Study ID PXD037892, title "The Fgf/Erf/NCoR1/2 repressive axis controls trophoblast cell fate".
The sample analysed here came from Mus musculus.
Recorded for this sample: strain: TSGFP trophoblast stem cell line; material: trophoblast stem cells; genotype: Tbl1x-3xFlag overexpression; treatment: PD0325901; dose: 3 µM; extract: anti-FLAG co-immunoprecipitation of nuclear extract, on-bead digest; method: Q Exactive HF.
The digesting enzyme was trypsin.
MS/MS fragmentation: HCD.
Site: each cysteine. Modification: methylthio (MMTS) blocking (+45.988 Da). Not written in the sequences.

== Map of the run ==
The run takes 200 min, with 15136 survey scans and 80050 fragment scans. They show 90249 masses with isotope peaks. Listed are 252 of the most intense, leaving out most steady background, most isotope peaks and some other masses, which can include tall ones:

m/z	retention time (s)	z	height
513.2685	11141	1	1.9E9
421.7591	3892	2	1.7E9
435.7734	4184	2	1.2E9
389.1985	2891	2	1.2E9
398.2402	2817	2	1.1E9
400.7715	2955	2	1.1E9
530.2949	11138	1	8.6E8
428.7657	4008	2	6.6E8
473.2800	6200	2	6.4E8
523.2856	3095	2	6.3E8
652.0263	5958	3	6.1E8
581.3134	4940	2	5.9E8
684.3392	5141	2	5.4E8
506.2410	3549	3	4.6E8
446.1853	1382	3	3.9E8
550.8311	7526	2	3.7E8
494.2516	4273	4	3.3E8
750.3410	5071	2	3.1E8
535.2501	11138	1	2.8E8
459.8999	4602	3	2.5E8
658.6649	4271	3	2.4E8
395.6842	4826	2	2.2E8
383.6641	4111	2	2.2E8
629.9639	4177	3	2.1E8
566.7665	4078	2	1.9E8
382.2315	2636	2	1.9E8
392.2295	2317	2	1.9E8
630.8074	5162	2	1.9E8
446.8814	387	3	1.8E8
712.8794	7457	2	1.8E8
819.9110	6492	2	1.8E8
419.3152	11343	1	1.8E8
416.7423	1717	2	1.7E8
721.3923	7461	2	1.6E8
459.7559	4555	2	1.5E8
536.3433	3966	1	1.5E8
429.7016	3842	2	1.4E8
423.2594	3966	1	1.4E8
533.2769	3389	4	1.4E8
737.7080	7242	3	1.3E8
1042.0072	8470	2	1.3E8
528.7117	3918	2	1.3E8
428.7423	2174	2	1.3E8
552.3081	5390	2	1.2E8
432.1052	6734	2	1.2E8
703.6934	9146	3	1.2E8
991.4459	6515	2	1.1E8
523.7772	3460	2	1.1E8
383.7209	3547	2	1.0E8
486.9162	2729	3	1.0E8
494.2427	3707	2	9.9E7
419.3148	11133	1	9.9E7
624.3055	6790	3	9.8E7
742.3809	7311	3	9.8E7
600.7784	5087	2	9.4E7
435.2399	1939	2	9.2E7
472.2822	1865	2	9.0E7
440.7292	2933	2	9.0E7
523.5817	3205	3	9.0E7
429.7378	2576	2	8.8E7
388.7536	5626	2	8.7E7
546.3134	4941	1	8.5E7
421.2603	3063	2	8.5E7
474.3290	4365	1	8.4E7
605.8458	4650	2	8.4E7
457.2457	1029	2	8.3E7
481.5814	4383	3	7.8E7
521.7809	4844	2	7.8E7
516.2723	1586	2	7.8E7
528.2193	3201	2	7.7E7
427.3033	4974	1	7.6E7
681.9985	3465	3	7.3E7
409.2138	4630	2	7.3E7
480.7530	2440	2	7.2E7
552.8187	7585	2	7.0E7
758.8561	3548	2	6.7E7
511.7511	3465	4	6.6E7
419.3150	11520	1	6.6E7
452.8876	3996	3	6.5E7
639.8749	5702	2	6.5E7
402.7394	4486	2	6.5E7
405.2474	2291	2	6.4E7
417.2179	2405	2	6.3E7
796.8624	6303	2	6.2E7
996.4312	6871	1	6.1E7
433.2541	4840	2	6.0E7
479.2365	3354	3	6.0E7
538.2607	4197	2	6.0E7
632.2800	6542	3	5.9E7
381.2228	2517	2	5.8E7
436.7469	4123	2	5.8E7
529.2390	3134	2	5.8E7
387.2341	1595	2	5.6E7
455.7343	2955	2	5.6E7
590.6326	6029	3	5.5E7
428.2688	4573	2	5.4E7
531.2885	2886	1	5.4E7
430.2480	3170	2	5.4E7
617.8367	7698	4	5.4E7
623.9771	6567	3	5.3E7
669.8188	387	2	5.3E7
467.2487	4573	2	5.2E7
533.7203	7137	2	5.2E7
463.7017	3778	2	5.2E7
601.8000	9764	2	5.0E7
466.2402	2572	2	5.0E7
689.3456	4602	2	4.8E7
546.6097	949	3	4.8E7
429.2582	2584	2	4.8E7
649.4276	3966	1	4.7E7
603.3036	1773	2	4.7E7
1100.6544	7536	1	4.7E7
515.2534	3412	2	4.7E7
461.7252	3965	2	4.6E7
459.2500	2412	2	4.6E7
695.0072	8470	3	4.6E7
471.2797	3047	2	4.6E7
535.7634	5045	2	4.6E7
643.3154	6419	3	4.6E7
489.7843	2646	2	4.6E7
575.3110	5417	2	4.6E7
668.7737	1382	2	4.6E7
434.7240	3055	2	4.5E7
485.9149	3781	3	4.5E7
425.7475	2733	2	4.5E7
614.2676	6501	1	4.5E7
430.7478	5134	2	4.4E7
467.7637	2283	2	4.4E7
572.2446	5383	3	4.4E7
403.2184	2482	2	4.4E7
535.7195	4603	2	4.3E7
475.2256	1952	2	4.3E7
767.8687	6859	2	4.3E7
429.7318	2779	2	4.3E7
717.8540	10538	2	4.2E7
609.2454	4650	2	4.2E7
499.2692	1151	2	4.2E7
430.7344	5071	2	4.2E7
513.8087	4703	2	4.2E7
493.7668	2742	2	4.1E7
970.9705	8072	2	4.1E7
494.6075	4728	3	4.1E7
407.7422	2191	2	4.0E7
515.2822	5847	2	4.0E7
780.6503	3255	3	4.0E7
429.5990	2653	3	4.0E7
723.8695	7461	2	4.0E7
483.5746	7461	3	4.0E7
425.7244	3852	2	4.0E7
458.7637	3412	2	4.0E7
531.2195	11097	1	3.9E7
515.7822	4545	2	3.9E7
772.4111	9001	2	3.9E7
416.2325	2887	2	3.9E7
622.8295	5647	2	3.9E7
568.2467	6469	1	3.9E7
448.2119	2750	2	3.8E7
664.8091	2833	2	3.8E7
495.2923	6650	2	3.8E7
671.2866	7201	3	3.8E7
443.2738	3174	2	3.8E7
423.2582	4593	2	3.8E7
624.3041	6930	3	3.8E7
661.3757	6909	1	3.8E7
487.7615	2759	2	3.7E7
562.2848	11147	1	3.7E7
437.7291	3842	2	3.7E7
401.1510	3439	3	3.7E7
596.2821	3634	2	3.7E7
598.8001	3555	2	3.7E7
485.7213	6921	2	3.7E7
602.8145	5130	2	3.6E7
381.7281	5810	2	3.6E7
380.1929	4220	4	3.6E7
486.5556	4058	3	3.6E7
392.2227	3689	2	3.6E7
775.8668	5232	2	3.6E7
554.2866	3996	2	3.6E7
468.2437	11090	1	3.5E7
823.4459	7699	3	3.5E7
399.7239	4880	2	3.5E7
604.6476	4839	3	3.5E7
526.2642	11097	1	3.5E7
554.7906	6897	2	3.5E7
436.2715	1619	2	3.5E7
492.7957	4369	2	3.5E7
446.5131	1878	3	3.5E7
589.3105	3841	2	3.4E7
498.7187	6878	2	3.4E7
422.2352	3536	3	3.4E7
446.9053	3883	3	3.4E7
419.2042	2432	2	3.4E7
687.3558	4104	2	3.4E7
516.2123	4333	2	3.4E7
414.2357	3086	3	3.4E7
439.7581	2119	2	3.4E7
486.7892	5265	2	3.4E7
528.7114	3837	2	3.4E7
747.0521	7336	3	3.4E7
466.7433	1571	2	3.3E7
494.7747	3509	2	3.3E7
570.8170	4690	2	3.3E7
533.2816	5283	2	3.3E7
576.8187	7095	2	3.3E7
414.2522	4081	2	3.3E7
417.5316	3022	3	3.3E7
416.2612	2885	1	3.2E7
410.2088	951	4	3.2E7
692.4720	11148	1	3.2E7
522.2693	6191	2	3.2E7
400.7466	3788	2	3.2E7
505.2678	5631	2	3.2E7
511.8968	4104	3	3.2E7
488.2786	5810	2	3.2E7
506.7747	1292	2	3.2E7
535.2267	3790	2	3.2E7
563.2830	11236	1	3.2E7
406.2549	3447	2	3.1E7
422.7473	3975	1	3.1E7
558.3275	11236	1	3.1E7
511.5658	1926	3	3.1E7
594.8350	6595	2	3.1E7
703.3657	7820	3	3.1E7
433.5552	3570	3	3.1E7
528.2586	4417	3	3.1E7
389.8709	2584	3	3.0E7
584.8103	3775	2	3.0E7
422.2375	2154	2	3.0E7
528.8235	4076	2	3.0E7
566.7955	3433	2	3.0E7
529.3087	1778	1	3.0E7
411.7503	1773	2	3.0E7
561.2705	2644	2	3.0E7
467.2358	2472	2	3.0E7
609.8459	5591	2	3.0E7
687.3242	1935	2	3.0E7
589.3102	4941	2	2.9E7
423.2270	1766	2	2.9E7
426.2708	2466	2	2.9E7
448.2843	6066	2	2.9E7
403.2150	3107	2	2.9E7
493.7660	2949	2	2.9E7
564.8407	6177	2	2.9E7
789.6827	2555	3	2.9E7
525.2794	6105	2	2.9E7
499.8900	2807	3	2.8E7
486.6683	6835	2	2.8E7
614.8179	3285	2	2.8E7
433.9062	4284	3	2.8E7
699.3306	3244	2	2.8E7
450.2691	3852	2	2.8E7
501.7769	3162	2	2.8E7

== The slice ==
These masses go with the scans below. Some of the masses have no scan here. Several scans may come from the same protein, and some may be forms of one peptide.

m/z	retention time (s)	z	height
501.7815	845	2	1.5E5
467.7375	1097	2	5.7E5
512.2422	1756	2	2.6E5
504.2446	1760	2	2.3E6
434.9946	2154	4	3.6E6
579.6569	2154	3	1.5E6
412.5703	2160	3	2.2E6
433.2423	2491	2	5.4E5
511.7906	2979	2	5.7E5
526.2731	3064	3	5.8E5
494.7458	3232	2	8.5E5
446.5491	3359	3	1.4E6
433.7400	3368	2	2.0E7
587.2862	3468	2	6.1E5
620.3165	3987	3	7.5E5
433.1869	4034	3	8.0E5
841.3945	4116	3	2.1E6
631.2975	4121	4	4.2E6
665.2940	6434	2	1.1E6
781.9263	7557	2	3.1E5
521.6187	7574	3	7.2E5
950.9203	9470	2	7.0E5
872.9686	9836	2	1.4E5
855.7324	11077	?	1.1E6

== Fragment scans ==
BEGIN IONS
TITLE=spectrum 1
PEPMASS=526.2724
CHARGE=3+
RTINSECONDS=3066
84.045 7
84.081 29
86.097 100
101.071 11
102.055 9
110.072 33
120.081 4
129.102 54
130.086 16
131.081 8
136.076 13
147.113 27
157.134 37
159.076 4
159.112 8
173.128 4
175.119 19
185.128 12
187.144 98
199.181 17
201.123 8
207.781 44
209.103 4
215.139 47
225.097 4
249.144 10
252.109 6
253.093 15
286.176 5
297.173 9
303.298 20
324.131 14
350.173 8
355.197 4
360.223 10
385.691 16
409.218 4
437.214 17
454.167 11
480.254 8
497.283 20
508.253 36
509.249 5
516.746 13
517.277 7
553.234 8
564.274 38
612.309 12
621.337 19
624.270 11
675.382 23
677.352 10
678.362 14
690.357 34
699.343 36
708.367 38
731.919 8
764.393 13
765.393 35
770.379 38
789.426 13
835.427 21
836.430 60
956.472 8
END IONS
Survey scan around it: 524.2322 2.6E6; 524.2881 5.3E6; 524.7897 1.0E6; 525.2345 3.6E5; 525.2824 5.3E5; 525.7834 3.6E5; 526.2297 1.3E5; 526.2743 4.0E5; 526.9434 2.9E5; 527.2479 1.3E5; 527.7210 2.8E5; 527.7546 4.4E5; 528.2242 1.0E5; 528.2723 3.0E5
Putative peptide: ALDHAISVASDHNVK (high)
Fragment assignments: 86.10 imm. L/I | 129.10 y1-H2O+ | 708.37 b7+ | 770.38 y7+ | 157.13 a2+ | 699.34 y6+ | 508.25 b5+ | 690.36 b7-H2O+ | 110.07 imm. H | 84.08 imm. K-NH3 | 147.11 y1+ | 497.28 y4+ | 621.34 b6+ | 437.21 b4+ | 385.69 y7++ | 130.09 y1-NH3+ | 253.09 int(DH) | 324.13 int(DHA) | 789.43 b8-H2O+ | 612.31 y5+ | 185.13 b2+ | 454.17 int(SDHN) | 249.14 y4++ | 360.22 y3+ | 956.47 y9+ | 480.25 y4-NH3+ | 131.08 int(AS-CO) | 350.17 y6++ | 201.12 int(IS) | 252.11 int(HN) | 159.08 int(AS) | 209.10 int(HA) | 409.22 a4+ | 173.13 int(IS-CO) | 225.10 int(DH-CO)

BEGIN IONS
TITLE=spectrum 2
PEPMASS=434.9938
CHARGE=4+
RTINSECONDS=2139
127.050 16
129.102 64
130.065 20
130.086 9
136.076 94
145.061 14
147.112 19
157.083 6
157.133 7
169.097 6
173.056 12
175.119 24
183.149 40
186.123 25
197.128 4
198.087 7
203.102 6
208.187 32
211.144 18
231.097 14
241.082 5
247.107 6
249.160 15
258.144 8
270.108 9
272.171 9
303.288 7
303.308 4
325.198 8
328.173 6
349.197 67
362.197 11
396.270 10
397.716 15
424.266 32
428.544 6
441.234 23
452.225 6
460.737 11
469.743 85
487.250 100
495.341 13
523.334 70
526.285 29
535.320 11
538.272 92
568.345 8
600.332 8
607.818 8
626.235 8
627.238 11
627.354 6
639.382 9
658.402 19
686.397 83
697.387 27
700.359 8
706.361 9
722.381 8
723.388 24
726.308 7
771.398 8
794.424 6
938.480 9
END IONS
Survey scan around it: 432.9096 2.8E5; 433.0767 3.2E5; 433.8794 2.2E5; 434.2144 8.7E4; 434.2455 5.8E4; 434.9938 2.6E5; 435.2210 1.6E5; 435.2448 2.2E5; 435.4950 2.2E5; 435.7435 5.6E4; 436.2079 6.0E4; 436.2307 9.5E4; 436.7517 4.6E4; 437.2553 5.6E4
Putative peptide: RPAVVYIGSAGKPHER (high)
Fragment assignments: 136.08 imm. Y | 538.27 y4+ | 469.74 y9++ | 686.40 b6+ | 523.33 b5+ | 424.27 b4+ | 526.29 y10++ | 186.12 int(GK) | 175.12 y1+ | 723.39 y6+ | 441.23 y8++ | 658.40 a6+ | 127.05 int(GS-H2O) | 397.72 y7++ | 145.06 int(GS) | 495.34 a5+ | 362.20 y6++ | 460.74 y9-H2O++ | 396.27 a4+ | 938.48 y9+ | 706.36 y6-NH3+ | 258.14 int(IGS) | 325.20 b3+ | 607.82 y11++ | 794.42 y7+ | 169.10 int(PA)

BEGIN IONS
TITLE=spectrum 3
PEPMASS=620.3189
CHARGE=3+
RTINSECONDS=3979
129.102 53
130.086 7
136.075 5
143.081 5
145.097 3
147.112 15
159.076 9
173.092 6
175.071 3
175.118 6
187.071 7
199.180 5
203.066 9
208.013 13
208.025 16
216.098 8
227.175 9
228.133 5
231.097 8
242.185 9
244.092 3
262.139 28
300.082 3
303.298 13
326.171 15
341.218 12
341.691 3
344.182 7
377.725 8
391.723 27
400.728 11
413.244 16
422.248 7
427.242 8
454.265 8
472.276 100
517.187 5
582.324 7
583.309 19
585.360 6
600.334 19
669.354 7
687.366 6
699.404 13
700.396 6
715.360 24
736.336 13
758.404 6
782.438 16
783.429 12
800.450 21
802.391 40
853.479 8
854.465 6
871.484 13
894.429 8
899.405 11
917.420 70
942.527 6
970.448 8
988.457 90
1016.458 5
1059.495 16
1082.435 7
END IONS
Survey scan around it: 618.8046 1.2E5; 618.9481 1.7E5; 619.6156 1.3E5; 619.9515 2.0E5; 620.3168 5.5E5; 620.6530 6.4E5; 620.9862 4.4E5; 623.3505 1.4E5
Putative peptide: IKTELNTAADSDQPLDK (high)
Fragment assignments: 472.28 b4+ | 988.46 y9+ | 917.42 y8+ | 129.10 y1-H2O+ | 802.39 y7+ | 262.14 y2+ | 391.72 b7-H2O++ | 715.36 y6+ | 800.45 b7+ | 583.31 y5-NH3+ | 600.33 y5+ | 782.44 b7-H2O+ | 1059.50 y10+ | 326.17 int(PLD) | 147.11 y1+ | 699.40 b6+ | 871.48 b8+ | 783.43 b7-NH3+ | 899.41 y8-H2O+ | 400.73 b7++ | 242.19 b2+ | 159.08 int(AD-CO) | 203.07 int(DS) | 427.24 b8-H2O++ | 231.10 int(TE) | 853.48 b8-H2O+ | 216.10 int(NT) | 970.45 y9-H2O+ | 454.27 b4-H2O+ | 582.32 y5-H2O+ | 344.18 int(TEL) | 130.09 y1-NH3+ | 187.07 int(AD) | 854.47 b8-NH3+ | 942.53 b9+ | 585.36 b5+ | 173.09 int(TA) | 143.08 int(AA) | 228.13 int(LN) | 175.07 int(DS-CO) | 244.09 int(DQ) | 341.69 b6-NH3++ | 145.10 int(TA-CO)

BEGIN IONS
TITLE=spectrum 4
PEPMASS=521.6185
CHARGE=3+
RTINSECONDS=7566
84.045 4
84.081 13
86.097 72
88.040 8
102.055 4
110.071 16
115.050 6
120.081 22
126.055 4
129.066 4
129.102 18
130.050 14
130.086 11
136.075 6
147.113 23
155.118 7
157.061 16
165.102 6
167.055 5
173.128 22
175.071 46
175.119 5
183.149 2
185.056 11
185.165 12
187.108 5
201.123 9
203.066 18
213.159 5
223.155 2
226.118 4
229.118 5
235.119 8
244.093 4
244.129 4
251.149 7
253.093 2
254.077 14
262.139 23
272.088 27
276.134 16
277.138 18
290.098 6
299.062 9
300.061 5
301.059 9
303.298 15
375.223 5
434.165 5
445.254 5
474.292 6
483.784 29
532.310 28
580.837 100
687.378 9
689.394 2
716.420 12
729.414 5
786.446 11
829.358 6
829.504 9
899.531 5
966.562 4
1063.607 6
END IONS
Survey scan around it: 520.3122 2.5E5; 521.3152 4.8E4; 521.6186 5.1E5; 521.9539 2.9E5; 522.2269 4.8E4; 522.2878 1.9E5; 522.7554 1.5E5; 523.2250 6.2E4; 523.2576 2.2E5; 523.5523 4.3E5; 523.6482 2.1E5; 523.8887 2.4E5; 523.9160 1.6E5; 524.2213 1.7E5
Putative peptide: DSSLPPHILEVIDK (high)
Fragment assignments: 580.84 y10++ | 86.10 imm. L/I | 175.07 a2+ | 483.78 y8++ | 532.31 y9++ | 272.09 b3-H2O+ | 147.11 y1+ | 262.14 y2+ | 173.13 int(SL-CO) | 203.07 b2+ | 129.10 y1-H2O+ | 110.07 imm. H | 84.08 imm. K-NH3 | 185.17 int(VI-CO) | 716.42 y6+ | 130.09 y1-NH3+ | 185.06 b2-H2O+ | 687.38 int(PPHILE) | 829.50 y7+ | 201.12 int(SL) | 235.12 int(PH) | 88.04 a1+ | 251.15 int(HI) | 290.10 b3+ | 1063.61 y9+ | 474.29 y4+ | 375.22 y3+ | 229.12 int(EV) | 213.16 int(VI) | 445.25 int(LPPH) | 966.56 y8+ | 102.06 imm. E | 244.13 y2-H2O+ | 84.05 imm. E-H2O | 689.39 int(PHILEV) | 223.16 int(HI-CO)

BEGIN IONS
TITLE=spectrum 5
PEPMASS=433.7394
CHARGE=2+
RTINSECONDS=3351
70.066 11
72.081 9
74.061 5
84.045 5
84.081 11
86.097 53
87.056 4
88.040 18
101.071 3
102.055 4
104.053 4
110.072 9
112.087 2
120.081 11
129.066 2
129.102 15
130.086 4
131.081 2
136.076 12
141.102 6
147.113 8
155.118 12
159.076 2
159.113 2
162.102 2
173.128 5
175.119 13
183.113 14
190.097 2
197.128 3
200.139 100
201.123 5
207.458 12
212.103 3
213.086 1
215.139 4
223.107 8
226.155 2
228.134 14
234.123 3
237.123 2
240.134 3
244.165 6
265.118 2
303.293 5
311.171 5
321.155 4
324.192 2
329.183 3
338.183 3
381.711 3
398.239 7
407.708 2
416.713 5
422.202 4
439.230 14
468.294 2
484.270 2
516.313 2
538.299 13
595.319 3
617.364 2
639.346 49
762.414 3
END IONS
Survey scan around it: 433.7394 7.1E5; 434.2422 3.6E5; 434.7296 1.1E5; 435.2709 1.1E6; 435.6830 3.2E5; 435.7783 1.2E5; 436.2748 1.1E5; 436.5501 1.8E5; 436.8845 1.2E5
Putative peptide: SLQSLYR (fairly high)
Fragment assignments: 86.10 imm. L/I | 183.11 b2-H2O+ | 175.12 y1+ | 538.30 y4+ | 136.08 imm. Y | 201.12 b2+ | 84.05 imm. Q-NH3 | 173.13 a2+ | 311.17 b3-H2O+ | 321.16 y2-NH3+ | 762.41 y6-NH3+ | 338.18 y2+ | 329.18 b3+ | 101.07 imm. Q | 381.71 y6-NH3++ | 112.09 imm. R-NH3

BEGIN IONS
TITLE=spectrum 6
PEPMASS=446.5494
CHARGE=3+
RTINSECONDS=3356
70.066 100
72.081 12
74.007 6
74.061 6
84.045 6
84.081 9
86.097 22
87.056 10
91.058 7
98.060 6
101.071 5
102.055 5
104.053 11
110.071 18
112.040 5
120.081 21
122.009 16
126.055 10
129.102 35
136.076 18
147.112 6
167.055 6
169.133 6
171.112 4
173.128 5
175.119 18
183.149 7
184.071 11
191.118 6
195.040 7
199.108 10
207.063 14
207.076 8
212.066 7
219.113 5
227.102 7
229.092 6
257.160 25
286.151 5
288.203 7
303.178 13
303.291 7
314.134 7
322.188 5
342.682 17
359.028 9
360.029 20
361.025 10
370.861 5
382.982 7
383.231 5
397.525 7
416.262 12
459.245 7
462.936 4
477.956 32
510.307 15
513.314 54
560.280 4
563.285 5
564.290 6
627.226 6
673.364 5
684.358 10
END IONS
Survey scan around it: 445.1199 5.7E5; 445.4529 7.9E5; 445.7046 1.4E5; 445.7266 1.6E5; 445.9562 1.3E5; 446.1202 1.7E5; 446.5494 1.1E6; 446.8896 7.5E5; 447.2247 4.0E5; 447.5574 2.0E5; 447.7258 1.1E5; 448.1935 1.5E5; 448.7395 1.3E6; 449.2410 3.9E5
Putative peptide: CGYKEPTPIQR (fairly high)
Fragment assignments: 70.07 imm. P | 513.31 y4+ | 257.16 y4++ | 86.10 imm. L/I | 136.08 imm. Y | 175.12 y1+ | 122.01 a1+ | 303.18 y2+ | 416.26 y3+ | 84.08 imm. K-NH3 | 84.05 imm. E-H2O | 74.06 imm. T | 627.23 b5+ | 286.15 y2-NH3+ | 101.07 imm. Q | 102.06 imm. E

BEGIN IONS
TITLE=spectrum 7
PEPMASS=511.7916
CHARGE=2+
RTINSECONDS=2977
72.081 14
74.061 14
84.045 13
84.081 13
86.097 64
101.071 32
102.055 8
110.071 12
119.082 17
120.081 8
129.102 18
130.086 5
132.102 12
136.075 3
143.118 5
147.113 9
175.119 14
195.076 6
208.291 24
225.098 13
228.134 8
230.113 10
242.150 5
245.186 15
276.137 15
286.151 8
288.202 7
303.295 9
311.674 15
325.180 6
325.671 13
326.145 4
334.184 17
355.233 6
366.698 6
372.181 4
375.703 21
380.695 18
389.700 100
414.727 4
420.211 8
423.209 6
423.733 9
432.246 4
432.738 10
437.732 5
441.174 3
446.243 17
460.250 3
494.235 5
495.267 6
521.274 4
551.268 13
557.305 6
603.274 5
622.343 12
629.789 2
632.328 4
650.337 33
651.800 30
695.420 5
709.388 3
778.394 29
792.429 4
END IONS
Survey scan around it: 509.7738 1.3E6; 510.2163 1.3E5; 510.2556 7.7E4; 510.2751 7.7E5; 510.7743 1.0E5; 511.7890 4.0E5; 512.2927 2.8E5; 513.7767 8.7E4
Putative peptide: ERHQVQLL (high)
Fragment assignments: 389.70 b6++ | 86.10 imm. L/I | 650.34 b5+ | 101.07 imm. Q | 778.39 b6+ | 380.70 b6-H2O++ | 446.24 b7++ | 276.14 b4++ | 245.19 y2+ | 72.08 imm. V | 551.27 b4+ | 84.05 imm. E-H2O | 325.67 b5++ | 622.34 a5+ | 110.07 imm. H | 132.10 y1+ | 102.06 a1+ | 228.13 int(QV) | 286.15 b2+ | 423.21 b3+ | 355.23 y3-H2O+ | 437.73 b7-NH3++ | 242.15 int(QL) | 632.33 b5-H2O+

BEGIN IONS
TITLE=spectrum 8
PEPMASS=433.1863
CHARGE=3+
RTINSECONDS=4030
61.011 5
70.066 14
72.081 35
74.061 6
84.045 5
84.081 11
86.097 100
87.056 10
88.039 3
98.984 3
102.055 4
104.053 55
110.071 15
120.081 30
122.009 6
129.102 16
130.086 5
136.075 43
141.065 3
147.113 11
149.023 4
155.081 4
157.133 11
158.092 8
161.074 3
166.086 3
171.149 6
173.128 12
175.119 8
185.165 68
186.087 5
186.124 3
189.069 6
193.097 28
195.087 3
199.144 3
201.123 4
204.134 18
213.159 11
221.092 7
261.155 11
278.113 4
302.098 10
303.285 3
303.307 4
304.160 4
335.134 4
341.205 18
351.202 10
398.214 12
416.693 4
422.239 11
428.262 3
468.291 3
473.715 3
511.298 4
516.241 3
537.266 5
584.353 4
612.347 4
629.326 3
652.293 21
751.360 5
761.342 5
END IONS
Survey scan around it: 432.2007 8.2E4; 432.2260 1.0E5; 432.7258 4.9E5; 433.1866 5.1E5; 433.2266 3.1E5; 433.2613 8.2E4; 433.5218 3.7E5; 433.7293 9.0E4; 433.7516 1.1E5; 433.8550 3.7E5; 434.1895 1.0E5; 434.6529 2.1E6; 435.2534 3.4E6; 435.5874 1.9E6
Putative peptide: MGYNACTLHGGK (high)
Fragment assignments: 86.10 imm. L/I | 104.05 imm. M | 136.08 imm. Y | 193.10 int(GY-CO) | 204.13 y2+ | 129.10 y1-H2O+ | 110.07 imm. H | 398.21 y4+ | 261.16 y3+ | 84.08 imm. K-NH3 | 147.11 y1+ | 87.06 imm. N | 158.09 int(NA-CO) | 221.09 int(GY) | 189.07 b2+ | 74.06 y1++ | 186.09 int(NA) | 130.09 y1-NH3+ | 761.34 y7+ | 511.30 y5+ | 335.13 int(GYN) | 278.11 int(YN) | 612.35 y6+ | 416.69 y8++ | 186.12 y2-H2O+ | 473.72 y9++ | 161.07 a2+ | 195.09 int(HG)
Probable co-eluting peptide: LVDDAFGK, charge 2, m/z 432.73; its peaks: 213.16 b2+ | 351.20 y3+ | 422.24 y4+ | 537.27 y5+ | 652.29 y6+ | 751.36 y7+

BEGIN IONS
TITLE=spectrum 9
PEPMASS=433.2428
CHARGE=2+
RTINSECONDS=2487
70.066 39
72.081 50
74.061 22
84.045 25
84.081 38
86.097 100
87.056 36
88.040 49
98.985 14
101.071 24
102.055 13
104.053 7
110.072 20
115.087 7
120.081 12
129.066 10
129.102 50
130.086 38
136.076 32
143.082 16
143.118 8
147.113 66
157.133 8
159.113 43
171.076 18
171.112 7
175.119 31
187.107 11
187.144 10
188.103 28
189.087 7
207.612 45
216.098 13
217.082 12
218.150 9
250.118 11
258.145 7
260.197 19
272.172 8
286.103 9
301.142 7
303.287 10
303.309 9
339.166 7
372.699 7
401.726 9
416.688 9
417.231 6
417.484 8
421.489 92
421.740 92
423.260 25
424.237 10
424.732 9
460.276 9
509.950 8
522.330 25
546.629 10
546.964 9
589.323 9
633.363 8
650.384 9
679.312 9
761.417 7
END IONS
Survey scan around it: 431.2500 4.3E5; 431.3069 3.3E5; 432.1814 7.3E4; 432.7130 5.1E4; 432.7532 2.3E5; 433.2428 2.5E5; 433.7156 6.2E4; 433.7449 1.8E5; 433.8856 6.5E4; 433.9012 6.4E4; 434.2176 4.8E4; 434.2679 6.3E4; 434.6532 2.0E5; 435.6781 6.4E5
Putative peptide: NTQVYLK (fairly high)
Fragment assignments: 86.10 imm. L/I | 147.11 y1+ | 129.10 y1-H2O+ | 72.08 imm. V | 84.08 imm. K-NH3 | 130.09 y1-NH3+ | 87.06 a1+ | 136.08 imm. Y | 188.10 a2+ | 522.33 y4+ | 423.26 y3+ | 84.05 imm. Q-NH3 | 101.07 imm. Q | 74.06 imm. T | 260.20 y2+ | 216.10 b2+ | 424.24 p-H2O++ | 650.38 y5+ | 424.73 p-NH3++ | 633.36 y5-NH3+

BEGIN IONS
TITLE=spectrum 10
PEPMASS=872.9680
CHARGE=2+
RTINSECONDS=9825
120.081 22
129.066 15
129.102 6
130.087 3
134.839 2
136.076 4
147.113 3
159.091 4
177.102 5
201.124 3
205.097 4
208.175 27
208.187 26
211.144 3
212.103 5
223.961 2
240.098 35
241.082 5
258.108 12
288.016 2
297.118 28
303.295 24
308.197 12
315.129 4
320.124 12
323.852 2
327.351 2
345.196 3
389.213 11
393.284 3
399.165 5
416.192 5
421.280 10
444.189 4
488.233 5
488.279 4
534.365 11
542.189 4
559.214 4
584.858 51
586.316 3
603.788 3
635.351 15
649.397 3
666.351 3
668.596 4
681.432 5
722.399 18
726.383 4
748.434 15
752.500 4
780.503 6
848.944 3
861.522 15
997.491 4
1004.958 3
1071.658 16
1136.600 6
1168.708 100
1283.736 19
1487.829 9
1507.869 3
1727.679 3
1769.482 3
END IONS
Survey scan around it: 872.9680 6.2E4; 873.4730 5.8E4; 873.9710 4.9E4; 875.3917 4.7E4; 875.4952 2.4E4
Putative peptide: EQGFDPPIIIFVNQK (high)
Fragment assignments: 1168.71 y10+ | 584.86 y10++ | 240.10 b2-H2O+ | 297.12 b3-H2O+ | 120.08 imm. F | 1283.74 y11+ | 1071.66 y9+ | 748.43 y6+ | 861.52 y7+ | 635.35 y5+ | 320.12 int(GFD) | 258.11 b2+ | 308.20 int(PPI) | 389.21 y3+ | 534.37 int(PPIII) | 421.28 int(PPII) | 1487.83 y13+ | 129.10 y1-H2O+ | 241.08 b2-NH3+ | 681.43 int(PPIIIF) | 177.10 int(GF-CO) | 205.10 int(GF) | 559.21 b5-H2O+ | 444.19 b4-H2O+ | 488.28 y4+ | 997.49 b9+ | 315.13 b3+ | 130.09 y1-NH3+ | 211.14 int(PI) | 147.11 y1+

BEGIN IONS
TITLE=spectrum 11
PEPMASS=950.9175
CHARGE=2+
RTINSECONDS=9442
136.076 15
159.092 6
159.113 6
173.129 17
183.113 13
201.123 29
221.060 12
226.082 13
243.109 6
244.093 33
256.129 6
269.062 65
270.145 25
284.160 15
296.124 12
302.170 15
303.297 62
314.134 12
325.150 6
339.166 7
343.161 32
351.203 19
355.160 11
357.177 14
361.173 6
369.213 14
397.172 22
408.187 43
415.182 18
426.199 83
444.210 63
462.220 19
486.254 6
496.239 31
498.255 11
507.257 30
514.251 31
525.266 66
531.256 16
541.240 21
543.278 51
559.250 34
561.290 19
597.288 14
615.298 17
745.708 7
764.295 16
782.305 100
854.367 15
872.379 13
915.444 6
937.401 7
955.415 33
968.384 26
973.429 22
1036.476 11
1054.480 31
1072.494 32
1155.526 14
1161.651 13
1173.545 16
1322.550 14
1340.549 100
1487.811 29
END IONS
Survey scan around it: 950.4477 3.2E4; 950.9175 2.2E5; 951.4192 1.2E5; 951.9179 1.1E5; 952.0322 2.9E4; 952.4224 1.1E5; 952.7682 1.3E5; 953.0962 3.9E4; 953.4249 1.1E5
Putative peptide: unassigned

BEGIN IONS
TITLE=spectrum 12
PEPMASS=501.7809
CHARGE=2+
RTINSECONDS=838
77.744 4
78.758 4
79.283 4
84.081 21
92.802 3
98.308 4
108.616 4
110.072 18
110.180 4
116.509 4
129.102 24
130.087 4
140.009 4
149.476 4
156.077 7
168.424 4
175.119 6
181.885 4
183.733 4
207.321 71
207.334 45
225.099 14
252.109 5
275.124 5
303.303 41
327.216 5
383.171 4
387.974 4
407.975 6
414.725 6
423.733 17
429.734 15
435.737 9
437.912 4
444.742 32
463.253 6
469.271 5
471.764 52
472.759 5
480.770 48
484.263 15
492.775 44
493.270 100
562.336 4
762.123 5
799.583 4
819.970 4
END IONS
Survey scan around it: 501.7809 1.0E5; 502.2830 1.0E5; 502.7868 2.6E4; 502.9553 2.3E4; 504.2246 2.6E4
Putative peptide: unidentified

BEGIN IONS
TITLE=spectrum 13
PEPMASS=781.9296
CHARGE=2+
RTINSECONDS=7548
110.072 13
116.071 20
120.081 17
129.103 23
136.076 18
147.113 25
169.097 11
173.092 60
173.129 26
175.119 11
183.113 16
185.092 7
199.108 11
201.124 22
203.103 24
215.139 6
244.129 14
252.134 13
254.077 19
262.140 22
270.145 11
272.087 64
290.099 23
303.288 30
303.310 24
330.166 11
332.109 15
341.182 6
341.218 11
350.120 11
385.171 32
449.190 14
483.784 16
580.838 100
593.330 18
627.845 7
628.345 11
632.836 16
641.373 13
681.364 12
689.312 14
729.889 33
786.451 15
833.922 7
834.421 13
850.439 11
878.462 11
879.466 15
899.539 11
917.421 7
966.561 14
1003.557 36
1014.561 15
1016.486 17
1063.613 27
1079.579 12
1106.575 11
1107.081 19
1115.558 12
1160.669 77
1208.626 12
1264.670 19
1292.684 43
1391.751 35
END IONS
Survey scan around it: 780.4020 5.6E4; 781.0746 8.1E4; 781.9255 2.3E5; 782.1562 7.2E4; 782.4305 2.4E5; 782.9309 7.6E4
The same neutral mass as scan 4, in a different charge state and at about the same time. The peaks in common include scan 4's b3+, y1+, y2+, y8+, y8++, y9+ and y10++.
Putative peptide: DSSLPPHILEVIDK (fairly high)
Fragment assignments: 580.84 y10++ | 1160.67 y10+ | 272.09 b3-H2O+ | 385.17 b4-H2O+ | 1063.61 y9+ | 147.11 y1+ | 129.10 y1-H2O+ | 290.10 b3+ | 262.14 y2+ | 483.78 y8++ | 244.13 y2-H2O+ | 966.56 y8+ | 110.07 imm. H

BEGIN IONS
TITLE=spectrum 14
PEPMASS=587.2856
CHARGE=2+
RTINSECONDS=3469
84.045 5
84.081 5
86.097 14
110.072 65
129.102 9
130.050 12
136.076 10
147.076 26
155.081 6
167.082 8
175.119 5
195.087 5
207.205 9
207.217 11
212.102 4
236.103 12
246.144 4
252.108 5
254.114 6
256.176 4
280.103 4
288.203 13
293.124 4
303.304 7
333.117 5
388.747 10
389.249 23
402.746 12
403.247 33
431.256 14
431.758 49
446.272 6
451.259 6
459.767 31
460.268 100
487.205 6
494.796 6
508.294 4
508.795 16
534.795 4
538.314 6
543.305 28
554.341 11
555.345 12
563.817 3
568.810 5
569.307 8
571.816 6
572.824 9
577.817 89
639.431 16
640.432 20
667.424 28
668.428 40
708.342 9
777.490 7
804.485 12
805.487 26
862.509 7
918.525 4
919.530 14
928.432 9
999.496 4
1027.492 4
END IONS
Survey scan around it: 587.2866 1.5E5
Putative peptide: no reliable match

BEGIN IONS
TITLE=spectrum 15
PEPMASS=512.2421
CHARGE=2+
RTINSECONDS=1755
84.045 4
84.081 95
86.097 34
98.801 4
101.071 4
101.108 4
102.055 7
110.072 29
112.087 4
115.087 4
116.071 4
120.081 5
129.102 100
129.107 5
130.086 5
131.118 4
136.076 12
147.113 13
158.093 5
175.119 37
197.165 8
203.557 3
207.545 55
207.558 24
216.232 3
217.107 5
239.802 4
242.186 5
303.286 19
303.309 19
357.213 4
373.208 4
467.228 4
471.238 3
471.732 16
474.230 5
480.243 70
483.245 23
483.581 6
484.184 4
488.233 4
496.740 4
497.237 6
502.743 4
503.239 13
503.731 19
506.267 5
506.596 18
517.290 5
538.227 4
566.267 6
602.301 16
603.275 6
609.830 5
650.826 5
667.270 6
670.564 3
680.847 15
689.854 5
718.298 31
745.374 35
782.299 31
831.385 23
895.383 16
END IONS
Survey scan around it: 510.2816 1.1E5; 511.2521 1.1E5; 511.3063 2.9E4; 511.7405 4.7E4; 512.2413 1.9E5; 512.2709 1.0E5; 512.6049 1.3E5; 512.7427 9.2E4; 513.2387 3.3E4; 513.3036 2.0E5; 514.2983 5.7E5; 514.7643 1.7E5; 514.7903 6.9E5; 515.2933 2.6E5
Putative peptide: KLDEM(ox)TDR (high)
Fragment assignments: 84.08 imm. K-NH3 | 480.24 p-CH4SO++ | 175.12 y1+ | 86.10 imm. L/I | 718.30 y6-CH4SO+ | 782.30 y6+ | 831.39 y7-CH4SO+ | 503.73 p-NH3++ | 895.38 y7+ | 503.24 p-H2O++ | 102.06 imm. E | 603.28 y5-CH4SO+ | 667.27 y5+ | 158.09 y1-NH3+ | 242.19 b2+ | 474.23 y4-CH4SO+ | 101.11 a1+ | 538.23 y4+ | 112.09 imm. R-NH3 | 84.05 imm. E-H2O | 357.21 b3+

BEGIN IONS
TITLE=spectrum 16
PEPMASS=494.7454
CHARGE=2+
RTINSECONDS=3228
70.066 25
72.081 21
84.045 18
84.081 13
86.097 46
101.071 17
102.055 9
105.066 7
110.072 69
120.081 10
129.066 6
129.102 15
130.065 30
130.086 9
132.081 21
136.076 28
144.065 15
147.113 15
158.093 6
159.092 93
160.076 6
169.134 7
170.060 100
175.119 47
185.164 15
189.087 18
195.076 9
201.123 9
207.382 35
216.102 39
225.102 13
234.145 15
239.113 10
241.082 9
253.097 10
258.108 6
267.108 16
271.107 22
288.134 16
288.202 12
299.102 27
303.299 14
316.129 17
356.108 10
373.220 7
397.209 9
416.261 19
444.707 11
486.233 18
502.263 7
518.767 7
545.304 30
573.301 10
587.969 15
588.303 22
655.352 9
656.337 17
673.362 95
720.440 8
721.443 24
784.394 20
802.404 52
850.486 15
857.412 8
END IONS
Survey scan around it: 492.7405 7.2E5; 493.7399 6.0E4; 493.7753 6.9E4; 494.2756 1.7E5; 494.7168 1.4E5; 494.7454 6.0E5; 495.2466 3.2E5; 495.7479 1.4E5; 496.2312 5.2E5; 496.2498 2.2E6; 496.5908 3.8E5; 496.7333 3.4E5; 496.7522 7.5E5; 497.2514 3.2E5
Putative peptide: WEQEQIR (high)
Fragment assignments: 673.36 y5+ | 159.09 imm. W | 802.40 y6+ | 175.12 y1+ | 86.10 imm. L/I | 545.30 y4+ | 784.39 y6-H2O+ | 416.26 y3+ | 486.23 p-NH3++ | 84.05 imm. E-H2O | 656.34 y5-NH3+ | 316.13 b2+ | 101.07 imm. Q | 288.13 a2+ | 288.20 y2+ | 655.35 y5-H2O+ | 102.06 imm. E | 158.09 y1-NH3+

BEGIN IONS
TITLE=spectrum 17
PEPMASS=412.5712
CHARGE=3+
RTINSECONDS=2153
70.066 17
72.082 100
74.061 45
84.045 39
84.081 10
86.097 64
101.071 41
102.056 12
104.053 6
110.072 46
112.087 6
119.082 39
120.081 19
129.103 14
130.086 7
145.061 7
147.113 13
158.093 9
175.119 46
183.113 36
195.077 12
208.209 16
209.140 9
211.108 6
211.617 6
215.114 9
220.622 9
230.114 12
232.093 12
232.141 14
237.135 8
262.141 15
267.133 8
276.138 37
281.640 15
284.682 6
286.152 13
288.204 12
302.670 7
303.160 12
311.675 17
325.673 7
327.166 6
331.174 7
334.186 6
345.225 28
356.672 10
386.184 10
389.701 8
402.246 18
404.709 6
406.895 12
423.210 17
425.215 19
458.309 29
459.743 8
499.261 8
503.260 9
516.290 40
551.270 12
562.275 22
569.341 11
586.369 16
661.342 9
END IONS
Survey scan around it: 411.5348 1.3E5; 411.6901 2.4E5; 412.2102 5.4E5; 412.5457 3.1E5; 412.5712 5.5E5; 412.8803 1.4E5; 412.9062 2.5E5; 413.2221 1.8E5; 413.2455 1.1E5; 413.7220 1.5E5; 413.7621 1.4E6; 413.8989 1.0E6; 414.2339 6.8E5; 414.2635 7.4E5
Compared with scan 7, this peptide measures about 213.12 Da heavier. The peaks in common include that scan's b2+, b3+, b4+, b4++, b5++ and b6++. Moved by the same mass: scan 7's y1+ to 345.23 (y3+ here), y2+ to 458.31 (y4+ here).
Putative peptide: ERHQVQLLGR (high)
Fragment assignments: 72.08 imm. V | 86.10 imm. L/I | 175.12 y1+ | 110.07 imm. H | 101.07 imm. Q | 84.05 imm. E-H2O | 276.14 b4++ | 458.31 y4+ | 345.23 y3+ | 423.21 b3+ | 586.37 y5+ | 232.14 y2+ | 286.15 b2+ | 551.27 b4+ | 102.06 a1+ | 406.90 p-NH3+++ | 569.34 y5-NH3+ | 158.09 y1-NH3+ | 215.11 y2-NH3+ | 267.13 b4-H2O++ | 389.70 b6++ | 325.67 b5++ | 112.09 imm. R-NH3

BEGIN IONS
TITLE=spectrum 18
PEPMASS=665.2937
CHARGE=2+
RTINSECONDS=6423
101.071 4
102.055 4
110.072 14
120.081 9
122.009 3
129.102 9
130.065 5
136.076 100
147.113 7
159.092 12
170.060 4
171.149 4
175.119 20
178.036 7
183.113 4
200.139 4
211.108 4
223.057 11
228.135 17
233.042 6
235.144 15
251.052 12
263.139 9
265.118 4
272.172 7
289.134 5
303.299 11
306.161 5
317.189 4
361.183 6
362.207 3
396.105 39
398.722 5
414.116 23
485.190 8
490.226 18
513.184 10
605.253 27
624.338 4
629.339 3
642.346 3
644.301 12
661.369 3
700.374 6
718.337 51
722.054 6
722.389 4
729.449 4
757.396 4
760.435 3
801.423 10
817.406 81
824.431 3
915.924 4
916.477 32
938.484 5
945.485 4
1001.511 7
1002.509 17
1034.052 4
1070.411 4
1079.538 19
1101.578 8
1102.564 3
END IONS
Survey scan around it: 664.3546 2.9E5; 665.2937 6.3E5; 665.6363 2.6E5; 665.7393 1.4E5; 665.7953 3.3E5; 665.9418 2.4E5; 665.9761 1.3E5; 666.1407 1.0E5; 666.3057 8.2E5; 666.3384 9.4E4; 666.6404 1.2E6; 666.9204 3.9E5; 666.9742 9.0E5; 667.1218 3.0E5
Putative peptide: CTYVVLDEADR (high)
Fragment assignments: 136.08 imm. Y | 817.41 y7+ | 718.34 y6+ | 396.11 b3-H2O+ | 916.48 y8+ | 605.25 y5+ | 414.12 b3+ | 175.12 y1+ | 1079.54 y9+ | 490.23 y4+ | 235.14 int(YV-CO) | 251.05 b2+ | 223.06 a2+ | 513.18 b4+ | 263.14 int(YV) | 485.19 a4+ | 233.04 b2-H2O+ | 361.18 y3+ | 265.12 int(TY) | 102.06 imm. E | 362.21 int(YVV) | 122.01 a1+

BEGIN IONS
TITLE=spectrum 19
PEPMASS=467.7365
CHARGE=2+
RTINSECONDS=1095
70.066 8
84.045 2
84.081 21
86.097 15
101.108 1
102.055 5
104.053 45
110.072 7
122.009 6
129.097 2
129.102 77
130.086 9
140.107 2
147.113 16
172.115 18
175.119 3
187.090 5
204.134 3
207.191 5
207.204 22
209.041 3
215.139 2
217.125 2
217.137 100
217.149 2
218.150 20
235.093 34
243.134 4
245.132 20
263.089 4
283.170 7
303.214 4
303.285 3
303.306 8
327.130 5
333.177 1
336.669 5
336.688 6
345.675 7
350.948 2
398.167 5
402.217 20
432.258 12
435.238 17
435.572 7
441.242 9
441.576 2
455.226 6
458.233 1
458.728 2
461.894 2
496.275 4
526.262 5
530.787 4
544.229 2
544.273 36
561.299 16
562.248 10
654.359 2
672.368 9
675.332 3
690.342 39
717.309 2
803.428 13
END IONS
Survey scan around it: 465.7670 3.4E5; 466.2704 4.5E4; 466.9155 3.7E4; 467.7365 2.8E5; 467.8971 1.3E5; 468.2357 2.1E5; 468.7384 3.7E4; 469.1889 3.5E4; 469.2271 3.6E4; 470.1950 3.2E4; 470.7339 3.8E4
Putative peptide: MLEEERK (high)
Fragment assignments: 217.14 a2+ | 129.10 y1-H2O+ | 104.05 imm. M | 690.34 y5+ | 544.27 y4-NH3+ | 84.08 imm. K-NH3 | 402.22 y6++ | 245.13 b2+ | 561.30 y4+ | 147.11 y1+ | 86.10 imm. L/I | 803.43 y6+ | 432.26 y3+ | 130.09 y1-NH3+ | 345.68 y5++ | 336.67 y5-H2O++ | 102.06 imm. E | 303.21 y2+ | 243.13 int(LE) | 84.05 imm. E-H2O | 458.73 p-H2O++ | 215.14 int(LE-CO) | 101.11 imm. K

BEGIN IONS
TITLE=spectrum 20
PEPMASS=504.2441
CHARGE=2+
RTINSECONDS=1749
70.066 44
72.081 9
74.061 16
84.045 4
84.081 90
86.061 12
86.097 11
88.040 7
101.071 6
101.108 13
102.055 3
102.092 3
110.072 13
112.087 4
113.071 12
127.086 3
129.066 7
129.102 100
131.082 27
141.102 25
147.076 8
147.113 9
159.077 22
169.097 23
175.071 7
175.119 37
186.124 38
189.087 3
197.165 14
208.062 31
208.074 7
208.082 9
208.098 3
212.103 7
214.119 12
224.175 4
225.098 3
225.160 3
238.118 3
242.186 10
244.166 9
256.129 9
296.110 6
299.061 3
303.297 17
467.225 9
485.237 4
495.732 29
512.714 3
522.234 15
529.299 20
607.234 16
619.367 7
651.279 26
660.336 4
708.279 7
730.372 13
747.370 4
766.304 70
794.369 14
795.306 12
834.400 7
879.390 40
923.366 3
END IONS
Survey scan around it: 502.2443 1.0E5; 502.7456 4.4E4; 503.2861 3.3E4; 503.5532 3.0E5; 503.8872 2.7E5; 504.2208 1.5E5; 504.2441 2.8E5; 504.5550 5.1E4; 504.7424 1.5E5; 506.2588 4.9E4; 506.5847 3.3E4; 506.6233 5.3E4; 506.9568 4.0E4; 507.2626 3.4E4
Compared with scan 15, this peptide measures about 16.00 Da lighter. Shared peaks include scan 15's b2+ and y1+. Shifted by that mass: that scan's y4+ to 522.23, y5+ to 651.28, y6+ to 766.30, y7+ to 879.39.
Putative peptide: KLDEMTDR (high)
Fragment assignments: 84.08 imm. K-NH3 | 766.30 y6+ | 879.39 y7+ | 175.12 y1+ | 495.73 p-NH3++ | 651.28 y5+ | 74.06 imm. T | 522.23 y4+ | 101.11 a1+ | 86.10 imm. L/I | 242.19 b2+ | 88.04 imm. D | 84.05 imm. E-H2O | 224.18 b2-H2O+ | 112.09 imm. R-NH3 | 225.16 b2-NH3+ | 102.06 imm. E
Probable co-eluting peptide: GTPASATGASTSSHCK, charge 3, m/z 503.55; its peaks: 147.11 y1+ | 159.08 b2+ | 256.13 b3+ | 296.11 y2+ | 485.24 b6+ | 607.23 y5+ | 708.28 y6+ | 923.37 y9+

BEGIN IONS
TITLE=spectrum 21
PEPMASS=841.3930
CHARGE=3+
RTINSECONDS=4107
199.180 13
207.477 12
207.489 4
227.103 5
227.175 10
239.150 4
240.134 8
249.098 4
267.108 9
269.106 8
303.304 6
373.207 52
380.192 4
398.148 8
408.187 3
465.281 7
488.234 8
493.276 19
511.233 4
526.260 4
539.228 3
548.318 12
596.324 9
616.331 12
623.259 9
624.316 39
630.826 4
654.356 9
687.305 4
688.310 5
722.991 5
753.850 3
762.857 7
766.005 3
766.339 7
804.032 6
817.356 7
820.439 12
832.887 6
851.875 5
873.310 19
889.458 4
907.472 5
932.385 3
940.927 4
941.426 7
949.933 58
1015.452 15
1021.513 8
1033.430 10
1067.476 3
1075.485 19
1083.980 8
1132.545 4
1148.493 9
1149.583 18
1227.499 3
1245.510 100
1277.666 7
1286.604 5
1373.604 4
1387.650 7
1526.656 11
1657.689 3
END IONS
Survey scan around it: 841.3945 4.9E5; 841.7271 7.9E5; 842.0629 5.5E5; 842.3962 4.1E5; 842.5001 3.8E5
Putative peptide: ILEHMPVSNQKPDTDEAEDPEK (high)
Fragment assignments: 1245.51 y11+ | 949.93 y17++ | 373.21 y3+ | 624.32 b5+ | 493.28 b4+ | 1075.49 b19++ | 1015.45 y18++ | 199.18 a2+ | 820.44 b7+ | 1033.43 y9+ | 227.18 b2+ | 623.26 y11++ | 596.32 a5+ | 654.36 int(PVSNQK) | 267.11 int(EH) | 398.15 int(EHM) | 1083.98 y19++ | 1021.51 b9+ | 269.11 int(HM) | 488.23 y4+ | 766.34 y20+++ isotope | 465.28 a4+ | 817.36 y7+ | 1277.67 b11+ | 941.43 y17-NH3++ | 227.10 int(PE) | 722.99 y19+++ | 688.31 y6+ | 851.88 y15++ | 907.47 b8+ | 1373.60 y12+ | 940.93 y17-H2O++ | 630.83 b11-NH3++ | 687.31 y12++ | 526.26 int(PVSNQ) | 511.23 int(LEHM) | 249.10 int(EH-H2O) | 1132.55 b10-NH3+ | 380.19 int(LEH) | 889.46 b8-H2O+ | 766.01 y20+++ | 1227.50 y11-H2O+ | 932.39 y8+

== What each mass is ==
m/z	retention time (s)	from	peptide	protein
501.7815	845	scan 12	not assigned	-
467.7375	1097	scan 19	MLEEERK	Ddx23
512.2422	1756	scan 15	KLDEM(ox)TDR	Ddx23
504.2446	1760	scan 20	KLDEMTDR	Ddx23
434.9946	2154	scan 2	RPAVVYIGSAGKPHER	Ddx23
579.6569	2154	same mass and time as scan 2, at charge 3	RPAVVYIGSAGKPHER	Ddx23
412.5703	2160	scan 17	ERHQVQLLGR	Ddx23
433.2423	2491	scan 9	NTQVYLK	Paxbp1
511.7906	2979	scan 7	ERHQVQLL	Ddx23
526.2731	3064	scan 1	ALDHAISVASDHNVK	Paxbp1
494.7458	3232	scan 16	WEQEQIR	Paxbp1
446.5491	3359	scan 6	CGYKEPTPIQR	Ddx23
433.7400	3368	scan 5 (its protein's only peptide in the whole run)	SLQSLYR	Rfx3 (rests on one peptide)
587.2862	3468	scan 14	not assigned	-
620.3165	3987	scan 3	IKTELNTAADSDQPLDK	Paxbp1
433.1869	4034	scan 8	MGYNACTLHGGK	Ddx23
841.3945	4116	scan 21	ILEHMPVSNQKPDTDEAEDPEK	Ddx23
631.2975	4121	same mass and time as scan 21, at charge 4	ILEHMPVSNQKPDTDEAEDPEK	Ddx23
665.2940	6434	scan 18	CTYVVLDEADR	Ddx23
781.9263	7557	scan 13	DSSLPPHILEVIDK	Ddx23
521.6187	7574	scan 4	DSSLPPHILEVIDK	Ddx23
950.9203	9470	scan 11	not assigned	-
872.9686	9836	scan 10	EQGFDPPIIIFVNQK	Ddx23
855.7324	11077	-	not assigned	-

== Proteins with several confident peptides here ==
- Scans 1, 3, 9 and 16: 4 peptides of PAX3- and PAX7-binding protein 1 (Paxbp1, P58501). These scans cover residues 150-166, 314-320, 730-736 and 896-910 of its 919 residues.
- Scans 2, 4, 6, 7, 8, 10, 13, 15, 17, 18, 19, 20 and 21: 11 peptides of Probable ATP-dependent RNA helicase DDX23 (Ddx23, D3Z0M9). These scans cover residues 186-192, 291-300, 360-367, 394-418, 542-552, 565-586, 622-637, 659-673 and 686-697 of its 819 residues.